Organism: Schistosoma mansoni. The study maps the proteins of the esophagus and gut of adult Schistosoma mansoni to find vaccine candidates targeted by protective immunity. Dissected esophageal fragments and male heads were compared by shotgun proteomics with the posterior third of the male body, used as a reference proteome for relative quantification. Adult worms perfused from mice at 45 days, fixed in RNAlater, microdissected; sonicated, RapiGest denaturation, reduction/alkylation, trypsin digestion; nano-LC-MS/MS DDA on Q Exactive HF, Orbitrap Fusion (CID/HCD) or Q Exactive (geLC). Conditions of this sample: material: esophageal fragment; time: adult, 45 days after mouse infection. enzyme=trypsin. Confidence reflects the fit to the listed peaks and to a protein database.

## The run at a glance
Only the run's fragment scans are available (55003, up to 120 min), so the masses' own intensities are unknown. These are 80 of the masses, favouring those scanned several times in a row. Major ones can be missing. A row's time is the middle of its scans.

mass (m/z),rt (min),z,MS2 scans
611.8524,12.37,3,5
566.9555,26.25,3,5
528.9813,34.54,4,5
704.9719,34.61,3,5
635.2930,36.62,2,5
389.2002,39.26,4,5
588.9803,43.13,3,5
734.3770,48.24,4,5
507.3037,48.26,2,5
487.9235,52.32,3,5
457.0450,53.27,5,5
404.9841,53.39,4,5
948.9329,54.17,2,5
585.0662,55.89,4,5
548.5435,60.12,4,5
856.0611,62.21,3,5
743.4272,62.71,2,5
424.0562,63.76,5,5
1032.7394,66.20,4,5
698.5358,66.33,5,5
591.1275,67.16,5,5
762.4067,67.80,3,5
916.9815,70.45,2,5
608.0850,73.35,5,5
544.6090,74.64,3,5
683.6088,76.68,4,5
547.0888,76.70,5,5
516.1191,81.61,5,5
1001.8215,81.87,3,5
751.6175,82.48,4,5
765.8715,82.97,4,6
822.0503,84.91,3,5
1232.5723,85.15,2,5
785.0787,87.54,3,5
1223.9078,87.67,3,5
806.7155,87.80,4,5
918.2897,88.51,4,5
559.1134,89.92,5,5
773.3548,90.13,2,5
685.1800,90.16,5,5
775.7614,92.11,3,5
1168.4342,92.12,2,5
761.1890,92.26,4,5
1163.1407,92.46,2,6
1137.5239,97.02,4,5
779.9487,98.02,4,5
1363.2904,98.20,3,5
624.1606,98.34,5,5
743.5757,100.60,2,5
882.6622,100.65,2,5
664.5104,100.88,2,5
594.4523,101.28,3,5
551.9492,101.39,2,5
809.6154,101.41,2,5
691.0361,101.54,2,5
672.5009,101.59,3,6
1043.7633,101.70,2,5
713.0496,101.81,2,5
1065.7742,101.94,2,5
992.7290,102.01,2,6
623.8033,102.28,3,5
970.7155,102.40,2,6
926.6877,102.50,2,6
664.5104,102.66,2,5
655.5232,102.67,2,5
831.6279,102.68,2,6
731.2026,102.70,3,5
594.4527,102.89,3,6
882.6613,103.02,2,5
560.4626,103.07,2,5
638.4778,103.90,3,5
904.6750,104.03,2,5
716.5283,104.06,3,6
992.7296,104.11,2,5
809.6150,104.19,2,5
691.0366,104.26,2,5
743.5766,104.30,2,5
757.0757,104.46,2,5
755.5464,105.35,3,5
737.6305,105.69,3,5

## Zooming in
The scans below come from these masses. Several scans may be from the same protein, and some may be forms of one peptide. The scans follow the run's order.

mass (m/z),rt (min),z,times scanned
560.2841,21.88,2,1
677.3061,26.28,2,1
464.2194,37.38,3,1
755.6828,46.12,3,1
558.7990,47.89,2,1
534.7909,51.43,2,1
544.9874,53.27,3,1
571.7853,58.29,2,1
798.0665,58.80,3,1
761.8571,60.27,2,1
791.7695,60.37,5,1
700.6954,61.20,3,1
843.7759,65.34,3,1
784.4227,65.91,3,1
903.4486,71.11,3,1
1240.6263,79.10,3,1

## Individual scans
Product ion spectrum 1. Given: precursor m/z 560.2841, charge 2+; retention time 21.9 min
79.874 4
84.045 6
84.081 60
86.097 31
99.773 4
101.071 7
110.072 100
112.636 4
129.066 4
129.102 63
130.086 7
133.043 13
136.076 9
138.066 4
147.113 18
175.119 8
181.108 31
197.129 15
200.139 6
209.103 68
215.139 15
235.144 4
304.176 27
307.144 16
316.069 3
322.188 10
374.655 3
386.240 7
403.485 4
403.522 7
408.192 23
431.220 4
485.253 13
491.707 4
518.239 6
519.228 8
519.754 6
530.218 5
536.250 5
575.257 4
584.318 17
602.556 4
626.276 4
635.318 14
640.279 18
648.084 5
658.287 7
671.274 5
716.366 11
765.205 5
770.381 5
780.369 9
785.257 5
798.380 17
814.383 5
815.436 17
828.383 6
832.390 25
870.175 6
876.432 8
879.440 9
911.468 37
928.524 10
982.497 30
Peptide: HAIYVQTC[Carbamidomethyl]K (0.99)
Protein: DNAj homolog subfamily C member, putative (G4M0T7)
Peak assignments: imm(H) (110.072), b2 (209.103), y1-H2O (129.102), imm(K-NH3) (84.081), y7 (911.468), imm(L/I) (86.097), a2 (181.108), y8 (982.497), b3-H2O (304.176), y3 (408.192), y1 (147.113), b5 (584.318), y6 (798.380), y2 (307.144), y5 (635.318), imm(C(cam)) (133.043), b4 (485.253), b3 (322.188), y6-H2O (780.369), imm(Y) (136.076), y4-NH3 (519.228), y1-NH3 (130.086), imm(Q) (101.071), y4-H2O (518.239), imm(Q-NH3) (84.045), y4 (536.250)

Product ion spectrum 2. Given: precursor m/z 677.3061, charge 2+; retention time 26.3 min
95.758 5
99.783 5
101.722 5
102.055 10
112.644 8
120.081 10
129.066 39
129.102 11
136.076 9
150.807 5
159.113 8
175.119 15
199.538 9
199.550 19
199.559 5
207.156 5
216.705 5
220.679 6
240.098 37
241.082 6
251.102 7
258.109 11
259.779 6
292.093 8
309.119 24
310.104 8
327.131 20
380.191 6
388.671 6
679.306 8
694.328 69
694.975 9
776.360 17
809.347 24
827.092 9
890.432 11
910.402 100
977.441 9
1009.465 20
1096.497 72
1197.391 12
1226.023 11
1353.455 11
Peptide: EQSVTDSNGNFR (0.99)
Protein: Putative carboxypeptidase regulatory region-containing (A0A3Q0KNW9)
Peak assignments: y8 (910.402), y10 (1096.497), y6 (694.328), b2-H2O (240.098), y7 (809.347), y9 (1009.465), b3-H2O (327.131), y1 (175.119), b2 (258.109), imm(F) (120.081), a1 (102.055), b2-NH3 (241.082)

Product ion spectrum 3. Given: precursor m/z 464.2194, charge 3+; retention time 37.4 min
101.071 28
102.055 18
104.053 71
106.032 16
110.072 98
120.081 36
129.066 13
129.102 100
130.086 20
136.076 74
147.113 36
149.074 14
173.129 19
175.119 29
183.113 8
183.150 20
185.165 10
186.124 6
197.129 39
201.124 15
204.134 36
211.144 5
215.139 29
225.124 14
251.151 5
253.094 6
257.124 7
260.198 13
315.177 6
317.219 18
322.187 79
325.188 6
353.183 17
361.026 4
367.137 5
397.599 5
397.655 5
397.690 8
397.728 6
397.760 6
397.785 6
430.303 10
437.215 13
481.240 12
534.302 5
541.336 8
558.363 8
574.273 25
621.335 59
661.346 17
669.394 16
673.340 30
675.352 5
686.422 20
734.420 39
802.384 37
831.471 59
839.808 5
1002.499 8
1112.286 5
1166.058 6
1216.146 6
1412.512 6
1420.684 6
Peptide: MQESLEVHDFR (0.99)
Protein: Eh domain containing/past-1-related (A0A3Q0KGY0)
Peak assignments: imm(H) (110.072), y2 (322.187), imm(M) (104.053), y6 (802.384), imm(F) (120.081), y5 (673.340), y1 (175.119), imm(Q) (101.071), y4 (574.273), imm(E) (102.055), y3 (437.215), y8 (1002.499)
Looks chimeric with: EIQQILGK, 2+, precursor 464.78. Ions: y1 (147.113), y2 (204.134), y3 (317.219), y4 (430.303), y5 (558.363), y6 (686.422)

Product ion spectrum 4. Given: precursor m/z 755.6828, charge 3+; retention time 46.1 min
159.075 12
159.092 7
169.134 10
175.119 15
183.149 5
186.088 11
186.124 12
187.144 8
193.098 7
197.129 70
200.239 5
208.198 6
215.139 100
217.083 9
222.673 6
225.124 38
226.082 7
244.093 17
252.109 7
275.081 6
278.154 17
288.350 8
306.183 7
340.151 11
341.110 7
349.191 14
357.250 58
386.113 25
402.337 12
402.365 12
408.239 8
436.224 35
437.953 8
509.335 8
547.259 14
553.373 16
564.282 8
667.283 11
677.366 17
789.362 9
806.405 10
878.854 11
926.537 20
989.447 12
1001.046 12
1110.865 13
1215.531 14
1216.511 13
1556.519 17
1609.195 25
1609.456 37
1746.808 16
Peptide: EIDQNSDDRIDASEIQSAMK (0.90)
Protein: Mitochondrial carrier protein-related (G4VEN7)
Peak assignments: a2 (215.139), b2-H2O (225.124), y4 (436.224), y2 (278.154), y6 (677.366), y5-NH3 (547.259), y3 (349.191), b3-H2O (340.151), y7 (806.405), y5 (564.282)

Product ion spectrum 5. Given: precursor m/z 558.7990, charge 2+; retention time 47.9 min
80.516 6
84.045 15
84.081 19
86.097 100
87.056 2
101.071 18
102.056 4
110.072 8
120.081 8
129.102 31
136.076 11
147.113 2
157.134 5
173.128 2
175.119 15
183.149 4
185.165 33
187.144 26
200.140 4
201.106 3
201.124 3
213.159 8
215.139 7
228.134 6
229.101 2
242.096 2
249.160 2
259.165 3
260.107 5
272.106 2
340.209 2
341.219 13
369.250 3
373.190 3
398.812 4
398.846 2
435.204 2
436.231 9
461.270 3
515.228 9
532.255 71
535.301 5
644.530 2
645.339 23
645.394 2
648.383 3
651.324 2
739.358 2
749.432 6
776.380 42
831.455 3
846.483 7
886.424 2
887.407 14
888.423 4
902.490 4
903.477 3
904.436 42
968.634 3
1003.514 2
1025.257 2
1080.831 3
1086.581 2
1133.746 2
Peptide: LVQMIPMER (0.99)
Protein: Eh domain containing/past-1-related (A0A3Q0KGY0)
Peak assignments: imm(L/I) (86.097), y4 (532.255), y6 (776.380), y7 (904.436), a2 (185.165), y5 (645.339), imm(Q) (101.071), y1 (175.119), imm(E-H2O) (84.045), y7-NH3 (887.407), b3 (341.219), y4-NH3 (515.228), b2 (213.159), internal VQ (228.134), internal QM (260.107), imm(E) (102.056), internal VQ-CO (200.140), internal PM-CO (201.106), internal QMI (373.190), y3 (435.204), y7-H2O (886.424), y8 (1003.514), internal PM (229.101)

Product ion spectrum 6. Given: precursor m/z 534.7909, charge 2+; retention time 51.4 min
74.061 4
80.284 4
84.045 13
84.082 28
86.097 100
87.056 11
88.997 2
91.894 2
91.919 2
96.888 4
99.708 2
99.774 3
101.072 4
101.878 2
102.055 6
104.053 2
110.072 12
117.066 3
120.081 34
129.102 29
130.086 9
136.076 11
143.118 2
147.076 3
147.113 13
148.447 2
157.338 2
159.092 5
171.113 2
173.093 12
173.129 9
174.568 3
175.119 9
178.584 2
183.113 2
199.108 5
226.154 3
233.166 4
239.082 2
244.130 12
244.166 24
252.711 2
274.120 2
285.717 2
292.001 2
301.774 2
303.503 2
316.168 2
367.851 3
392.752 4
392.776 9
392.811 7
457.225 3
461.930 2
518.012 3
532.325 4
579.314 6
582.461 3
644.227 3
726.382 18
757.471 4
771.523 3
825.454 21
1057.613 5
Peptide: SGVVFSFTPK (0.99)
Protein: Putative carboxypeptidase regulatory region-containing (A0A3Q0KNW9)
Peak assignments: imm(F) (120.081), y1-H2O (129.102), imm(K-NH3) (84.082), y2 (244.166), y7 (825.454), y6 (726.382), y1 (147.113), b3 (244.130), y1-NH3 (130.086), y5 (579.314), imm(T) (74.061), y2-H2O (226.154), a2 (117.066)

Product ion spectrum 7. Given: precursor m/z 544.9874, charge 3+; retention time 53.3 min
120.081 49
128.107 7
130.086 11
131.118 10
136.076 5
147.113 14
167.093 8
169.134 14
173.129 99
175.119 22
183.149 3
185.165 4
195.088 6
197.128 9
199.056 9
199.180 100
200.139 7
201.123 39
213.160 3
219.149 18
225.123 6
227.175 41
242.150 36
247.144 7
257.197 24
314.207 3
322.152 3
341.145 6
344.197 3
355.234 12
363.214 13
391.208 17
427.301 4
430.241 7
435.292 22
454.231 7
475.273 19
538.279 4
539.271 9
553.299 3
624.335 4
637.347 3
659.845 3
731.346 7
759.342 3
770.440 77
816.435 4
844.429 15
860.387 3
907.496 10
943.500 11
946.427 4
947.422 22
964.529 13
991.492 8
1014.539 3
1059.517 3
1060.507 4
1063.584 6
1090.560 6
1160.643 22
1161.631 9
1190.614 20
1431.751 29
Peptide: LIVFPVGHPENIVAK (0.99)
Protein: Putative carboxypeptidase regulatory region-containing (A0A3Q0KNW9)
Peak assignments: a2 (199.180), y7 (770.440), imm(F) (120.081), b2 (227.175), y2-NH3 (201.123), y11 (1160.643), internal PVGH (391.208), y1 (147.113), y9 (964.529), y1-NH3 (130.086), y8 (907.496), internal PENI (454.231), y2-H2O (200.139), y10 (1063.584), internal PEN (341.145), internal PENIVA (624.335), internal PENIV (553.299), internal VFP (344.197)
Looks chimeric with: SILQLISTGEDGSRR, 3+, precursor 544.63. Ions: y1 (175.119), b3 (314.207), y4 (475.273), y11 (1190.614), y13 (1431.751)

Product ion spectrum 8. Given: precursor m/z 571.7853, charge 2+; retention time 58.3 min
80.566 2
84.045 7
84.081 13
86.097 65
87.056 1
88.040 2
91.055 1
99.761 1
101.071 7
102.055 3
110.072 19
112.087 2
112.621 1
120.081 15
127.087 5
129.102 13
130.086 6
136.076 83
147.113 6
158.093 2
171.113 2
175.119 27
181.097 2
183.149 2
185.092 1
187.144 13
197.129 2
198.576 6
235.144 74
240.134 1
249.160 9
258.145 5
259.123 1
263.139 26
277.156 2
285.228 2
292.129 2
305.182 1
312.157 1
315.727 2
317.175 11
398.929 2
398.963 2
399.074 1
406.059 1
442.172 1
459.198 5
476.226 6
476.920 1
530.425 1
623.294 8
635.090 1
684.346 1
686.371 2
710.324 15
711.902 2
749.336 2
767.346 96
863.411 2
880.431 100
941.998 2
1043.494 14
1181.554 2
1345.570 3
Peptide: VYIGSFWDR (0.99)
Protein: Eh domain containing/past-1-related (A0A3Q0KGY0)
Peak assignments: y7 (880.431), y6 (767.346), imm(Y) (136.076), a2 (235.144), imm(L/I) (86.097), y1 (175.119), b2 (263.139), imm(F) (120.081), y5 (710.324), y8 (1043.494), internal YI-CO (249.160), y4 (623.294), y3 (476.226), y3-NH3 (459.198), internal IGS (258.145), y7-NH3 (863.411), y6-H2O (749.336), internal IG (171.113), y1-NH3 (158.093), imm(R-NH3) (112.087), internal YI (277.156), internal GSF (292.129), imm(D) (88.040), internal IGS-H2O (240.134)

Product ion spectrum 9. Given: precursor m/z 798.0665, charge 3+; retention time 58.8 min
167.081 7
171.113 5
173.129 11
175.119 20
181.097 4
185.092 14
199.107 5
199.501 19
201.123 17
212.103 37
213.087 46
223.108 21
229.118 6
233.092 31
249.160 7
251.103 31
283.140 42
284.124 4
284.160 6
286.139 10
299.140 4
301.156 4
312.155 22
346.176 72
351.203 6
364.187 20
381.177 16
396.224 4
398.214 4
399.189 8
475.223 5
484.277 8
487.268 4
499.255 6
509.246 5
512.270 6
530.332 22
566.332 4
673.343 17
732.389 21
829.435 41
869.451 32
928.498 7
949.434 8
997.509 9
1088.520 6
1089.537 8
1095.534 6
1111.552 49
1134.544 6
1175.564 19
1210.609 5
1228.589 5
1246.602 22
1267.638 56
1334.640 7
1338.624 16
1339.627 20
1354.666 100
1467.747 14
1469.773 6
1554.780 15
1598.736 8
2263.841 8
Peptide: YSLYPDVSLSGVNQHSDEILR (0.99)
Protein: Putative carboxypeptidase regulatory region-containing (A0A3Q0KNW9)
Peak assignments: y12 (1354.666), b3-H2O (346.176), y11 (1267.638), y9 (1111.552), internal PD (213.087), y7 (869.451), b2-H2O (233.092), b2 (251.103), internal PDV (312.155), y4 (530.332), a2 (223.108), y6 (732.389), y1 (175.119), b3 (364.187), internal SL (201.123), y14 (1554.780), internal PD-CO (185.092), y13 (1467.747), internal SL-CO (173.129), y8 (997.509), internal PDVS (399.189), internal PDVSL (512.270), y8^2 (499.255), b4-H2O (509.246), y10 (1210.609)

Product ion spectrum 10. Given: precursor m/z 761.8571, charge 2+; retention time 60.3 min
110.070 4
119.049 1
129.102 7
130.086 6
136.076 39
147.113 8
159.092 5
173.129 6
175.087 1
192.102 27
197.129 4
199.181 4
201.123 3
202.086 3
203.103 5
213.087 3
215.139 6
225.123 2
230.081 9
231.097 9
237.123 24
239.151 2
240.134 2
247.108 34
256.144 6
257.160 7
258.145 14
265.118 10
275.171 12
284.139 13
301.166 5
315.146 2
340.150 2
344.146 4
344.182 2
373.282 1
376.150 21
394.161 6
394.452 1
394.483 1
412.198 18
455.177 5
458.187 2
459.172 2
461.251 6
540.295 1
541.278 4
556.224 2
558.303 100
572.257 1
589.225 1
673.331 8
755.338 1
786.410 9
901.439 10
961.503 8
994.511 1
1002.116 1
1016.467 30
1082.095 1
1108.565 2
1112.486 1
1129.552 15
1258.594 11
Peptide: YTELDDLDPWQK (0.99)
Protein: Hypotheticial protein (G4LXS5)
Peak assignments: y4 (558.303), imm(Y) (136.076), b2-H2O (247.108), y8 (1016.467), a2 (237.123), b3-H2O (376.150), internal PWQ (412.198), y9 (1129.552), y2-NH3 (258.145), internal PW (284.139), y2 (275.171), y10 (1258.594), y7 (901.439), b2 (265.118), internal TE (231.097), y6 (786.410), y5 (673.331), y1 (147.113), y2-H2O (257.160), y1-H2O (129.102), y1-NH3 (130.086), y3 (461.251), b3 (394.161), internal PW-CO (256.144), internal TE-CO (203.103), imm(W) (159.092), y4-NH3 (541.278), internal LDD (344.146), internal DP (213.087), internal TEL (344.182), internal DDLD (459.172), internal WQ (315.146), y4-H2O (540.295)

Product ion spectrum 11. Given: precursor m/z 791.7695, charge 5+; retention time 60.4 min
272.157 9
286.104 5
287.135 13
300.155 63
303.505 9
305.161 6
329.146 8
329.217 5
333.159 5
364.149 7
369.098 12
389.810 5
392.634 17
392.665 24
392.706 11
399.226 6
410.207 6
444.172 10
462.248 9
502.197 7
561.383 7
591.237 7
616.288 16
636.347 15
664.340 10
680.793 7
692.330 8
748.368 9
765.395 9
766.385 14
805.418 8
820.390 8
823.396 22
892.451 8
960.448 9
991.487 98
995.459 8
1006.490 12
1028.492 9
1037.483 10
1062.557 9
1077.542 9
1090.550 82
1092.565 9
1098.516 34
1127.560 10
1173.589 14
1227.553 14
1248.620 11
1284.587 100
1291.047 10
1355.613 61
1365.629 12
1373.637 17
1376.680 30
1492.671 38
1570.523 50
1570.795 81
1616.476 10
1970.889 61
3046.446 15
Peptide: DAIVETHGPAVTGGAFDTSGTPFSFHAGEGFEEGRFEK (0.90)
Protein: Eh domain containing/past-1-related (A0A3Q0KGY0)
Peak assignments: y11 (1284.587), b10 (991.487), b11 (1090.550), b3 (300.155), y17 (1970.889), y12 (1355.613), y13 (1492.671), y9 (1098.516), b15 (1376.680), b8 (823.396), y26-H2O^2 (1373.637), internal PFSFH (616.288), y5 (636.347), y10 (1227.553), b12-H2O (1173.589), b7 (766.385), internal TGGA (287.135), b13 (1248.620), y6 (765.395), a11 (1062.557), b7-H2O (748.368), a3 (272.157), y14^2 (820.390), internal FDT (364.149), b4 (399.226)

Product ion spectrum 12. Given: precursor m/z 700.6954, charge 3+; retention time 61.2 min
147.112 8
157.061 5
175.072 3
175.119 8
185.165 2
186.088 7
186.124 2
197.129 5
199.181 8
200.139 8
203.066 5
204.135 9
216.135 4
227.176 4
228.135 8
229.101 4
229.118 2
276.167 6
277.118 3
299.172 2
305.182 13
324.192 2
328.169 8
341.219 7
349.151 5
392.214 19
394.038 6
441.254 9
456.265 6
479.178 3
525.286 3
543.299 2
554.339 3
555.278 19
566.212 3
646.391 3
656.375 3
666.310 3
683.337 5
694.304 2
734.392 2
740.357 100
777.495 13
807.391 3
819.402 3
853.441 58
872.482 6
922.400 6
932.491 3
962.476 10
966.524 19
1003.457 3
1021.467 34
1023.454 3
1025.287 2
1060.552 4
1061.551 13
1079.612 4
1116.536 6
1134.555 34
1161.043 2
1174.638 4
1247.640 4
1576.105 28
Peptide: SDFESKPMVLLIGQYSTGK (0.99)
Protein: Eh domain containing/past-1-related (A0A3Q0KGY0)
Peak assignments: y7 (740.357), y8 (853.441), b9 (1021.467), b10 (1134.555), y9 (966.524), y5 (555.278), y4 (392.214), y3 (305.182), y2 (204.135), internal PMVL (441.254), internal PMV (328.169), internal LL-CO (199.181), y1 (147.112), internal GQ (186.088), b10-H2O (1116.536), internal KPMV (456.265), b8 (922.400), y6 (683.337), b2 (203.066), internal GQY (349.151), internal LL (227.176), internal PM (229.101), internal SK (216.135), b11 (1247.640), y10 (1079.612), y6-NH3 (666.310), b5 (566.212), b9-H2O (1003.457), internal FE (277.118), internal PMVLL (554.339), b4 (479.178), a2 (175.072), y2-H2O (186.124), internal IGQ (299.172), b6 (694.304)

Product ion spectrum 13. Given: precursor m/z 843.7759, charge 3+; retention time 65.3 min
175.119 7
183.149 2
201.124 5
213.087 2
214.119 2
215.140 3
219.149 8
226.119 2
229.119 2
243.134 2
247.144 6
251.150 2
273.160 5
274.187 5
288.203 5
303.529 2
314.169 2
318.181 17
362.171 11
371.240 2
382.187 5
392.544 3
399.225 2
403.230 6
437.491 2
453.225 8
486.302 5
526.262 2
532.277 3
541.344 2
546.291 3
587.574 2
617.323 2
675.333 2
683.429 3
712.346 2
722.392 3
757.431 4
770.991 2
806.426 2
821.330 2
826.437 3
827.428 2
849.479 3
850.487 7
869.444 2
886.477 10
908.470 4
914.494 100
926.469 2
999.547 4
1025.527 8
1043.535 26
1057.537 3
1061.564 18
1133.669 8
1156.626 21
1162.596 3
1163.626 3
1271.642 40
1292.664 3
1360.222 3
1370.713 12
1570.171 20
Peptide: HLC[Carbamidomethyl]TSLITVNVQTPDSYLPTLR isolated at M+1 (0.50); else HLC[Carbamidomethyl]TSLITVN[Deamidated]VQTPDSYLPTLR (0.30); else HLC[Carbamidomethyl]TSLITVNVQ[Deamidated]TPDSYLPTLR (0.10)
Deamidation and a 13C precursor both add about 1 Da.
Protein: Putative carboxypeptidase regulatory region-containing (A0A3Q0KNW9)
Peak assignments for the first candidate: y9-H2O (1043.535), y9 (1061.564), b9 (1025.527), y1 (175.119), y7+i (850.487), y2 (288.203), y4 (486.302), b8-H2O (908.470), y7 (849.479), y10 (1162.596), b8 (926.469), b6 (712.346), b2 (251.150), y3-H2O (371.240)

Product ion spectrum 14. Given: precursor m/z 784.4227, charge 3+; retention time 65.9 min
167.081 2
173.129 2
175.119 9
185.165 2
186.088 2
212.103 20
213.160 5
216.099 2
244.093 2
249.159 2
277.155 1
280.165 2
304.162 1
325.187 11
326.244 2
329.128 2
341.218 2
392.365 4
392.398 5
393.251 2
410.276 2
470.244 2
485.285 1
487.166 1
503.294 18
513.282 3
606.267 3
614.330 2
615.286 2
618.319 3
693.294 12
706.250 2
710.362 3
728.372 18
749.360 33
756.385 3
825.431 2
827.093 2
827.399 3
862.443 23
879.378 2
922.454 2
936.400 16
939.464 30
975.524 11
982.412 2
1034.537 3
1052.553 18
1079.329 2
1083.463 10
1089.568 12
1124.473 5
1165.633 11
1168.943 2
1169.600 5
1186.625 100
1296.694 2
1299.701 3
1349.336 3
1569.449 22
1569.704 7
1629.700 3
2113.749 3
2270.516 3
Peptide: IYVHTNPNILPNLIMDQVTR (0.99)
Protein: Putative carboxypeptidase regulatory region-containing (A0A3Q0KNW9)
Peak assignments: y10 (1186.625), y6 (749.360), b8 (939.464), y7 (862.443), internal NP (212.103), b9 (1052.553), b6 (728.372), y4 (503.294), y9 (1089.568), b10 (1165.633), internal PNI (325.187), y8 (975.524), y1 (175.119), y10-NH3 (1169.600), b9-H2O (1034.537), y5 (618.319), b4 (513.282), y11 (1299.701), b6-H2O (710.362), b7 (825.431), internal DQ (244.093), b5 (614.330), internal TN (216.099), a2 (249.159), internal NIL (341.218), b8^2 (470.244), y4-H2O (485.285), b2 (277.155)
Looks chimeric with: LSNTPC[Carbamidomethyl]ALVANEFGWSGNMER, 3+, precursor 785.03. Ions: y2 (304.162), y5 (606.267), y6 (693.294), y7 (879.378), y8 (936.400), y9 (1083.463)

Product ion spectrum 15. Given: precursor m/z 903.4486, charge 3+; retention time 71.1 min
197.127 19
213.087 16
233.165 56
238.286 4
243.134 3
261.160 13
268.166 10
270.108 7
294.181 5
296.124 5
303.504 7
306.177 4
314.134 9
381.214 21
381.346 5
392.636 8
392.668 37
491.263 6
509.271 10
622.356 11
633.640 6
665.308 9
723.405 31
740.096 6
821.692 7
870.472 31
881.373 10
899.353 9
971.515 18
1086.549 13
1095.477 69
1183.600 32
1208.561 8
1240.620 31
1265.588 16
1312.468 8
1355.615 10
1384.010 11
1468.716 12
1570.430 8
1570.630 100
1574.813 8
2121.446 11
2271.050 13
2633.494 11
Peptide: FLPVAMEHTDVDLGPDTFTLQSFK (0.99)
Protein: Putative carboxypeptidase regulatory region-containing (A0A3Q0KNW9)
Peak assignments: a2 (233.165), y10 (1183.600), y6 (723.405), y7 (870.472), y3 (381.214), internal PV (197.127), y8 (971.515), internal PD (213.087), b2 (261.160), y9 (1086.549), b13 (1468.716), y5 (622.356), internal PVA (268.166), y4 (509.271), internal PVAMEH (665.308), internal PDT (314.134), internal GPD (270.108), y4-H2O (491.263), internal PDT-H2O (296.124), y2 (294.181)

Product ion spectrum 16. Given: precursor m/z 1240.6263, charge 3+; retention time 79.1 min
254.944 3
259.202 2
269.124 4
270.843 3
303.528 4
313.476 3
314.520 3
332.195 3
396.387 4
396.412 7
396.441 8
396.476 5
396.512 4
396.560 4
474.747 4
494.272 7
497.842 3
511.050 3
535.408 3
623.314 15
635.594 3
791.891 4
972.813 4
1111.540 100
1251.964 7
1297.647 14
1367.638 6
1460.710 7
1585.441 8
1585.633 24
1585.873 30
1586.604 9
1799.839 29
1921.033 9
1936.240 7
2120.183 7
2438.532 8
Peptide: ISLFSETTGTLKDVTDVLPNGAYSVPLYDEGVYR (0.60); else something unlisted (0.40)
Protein: Putative carboxypeptidase regulatory region-containing (A0A3Q0KNW9), if the peptide is right
Peak assignments: y9 (1111.540), y16 (1799.839), y5 (623.314), y11 (1297.647), b18 (1921.033), y4 (494.272), y12 (1460.710), internal PNG (269.124)

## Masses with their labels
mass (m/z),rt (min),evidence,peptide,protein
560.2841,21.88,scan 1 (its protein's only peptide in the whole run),HAIYVQTC[Carbamidomethyl]K,"DNAj homolog subfamily C member, putative (G4M0T7) (rests on one peptide)"
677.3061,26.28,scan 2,EQSVTDSNGNFR,Putative carboxypeptidase regulatory region-containing (A0A3Q0KNW9)
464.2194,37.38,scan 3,MQESLEVHDFR,Eh domain containing/past-1-related (A0A3Q0KGY0)
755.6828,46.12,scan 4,EIDQNSDDRIDASEIQSAMK,Mitochondrial carrier protein-related (G4VEN7)
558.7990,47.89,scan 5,LVQMIPMER,Eh domain containing/past-1-related (A0A3Q0KGY0)
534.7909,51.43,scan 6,SGVVFSFTPK,Putative carboxypeptidase regulatory region-containing (A0A3Q0KNW9)
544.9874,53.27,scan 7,LIVFPVGHPENIVAK,Putative carboxypeptidase regulatory region-containing (A0A3Q0KNW9)
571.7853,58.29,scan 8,VYIGSFWDR,Eh domain containing/past-1-related (A0A3Q0KGY0)
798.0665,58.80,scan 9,YSLYPDVSLSGVNQHSDEILR,Putative carboxypeptidase regulatory region-containing (A0A3Q0KNW9)
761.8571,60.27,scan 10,YTELDDLDPWQK,Hypotheticial protein (G4LXS5)
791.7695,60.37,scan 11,DAIVETHGPAVTGGAFDTSGTPFSFHAGEGFEEGRFEK,Eh domain containing/past-1-related (A0A3Q0KGY0)
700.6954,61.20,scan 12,SDFESKPMVLLIGQYSTGK,Eh domain containing/past-1-related (A0A3Q0KGY0)
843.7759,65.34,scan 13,HLC[Carbamidomethyl]TSLITVNVQTPDSYLPTLR isolated at M+1 (uncertain),Putative carboxypeptidase regulatory region-containing (A0A3Q0KNW9)
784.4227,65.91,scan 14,IYVHTNPNILPNLIMDQVTR,Putative carboxypeptidase regulatory region-containing (A0A3Q0KNW9)
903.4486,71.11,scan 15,FLPVAMEHTDVDLGPDTFTLQSFK,Putative carboxypeptidase regulatory region-containing (A0A3Q0KNW9)
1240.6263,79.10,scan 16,ISLFSETTGTLKDVTDVLPNGAYSVPLYDEGVYR (uncertain),"Putative carboxypeptidase regulatory region-containing (A0A3Q0KNW9), if the peptide is right"

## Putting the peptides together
- Scans 2, 6, 7, 9, 13, 14 and 15: 7 peptides of Putative carboxypeptidase regulatory region-containing (A0A3Q0KNW9). These scans cover residues 301-334, 470-490, 1185-1196, 1208-1227 and 1265-1301 of its 1373 residues. Scan 16 may belong here too.
- Scans 3, 5, 8, 11 and 12: 5 peptides of Eh domain containing/past-1-related (A0A3Q0KGY0). These scans cover residues 51-69, 250-258, 357-367 and 391-437 of its 544 residues.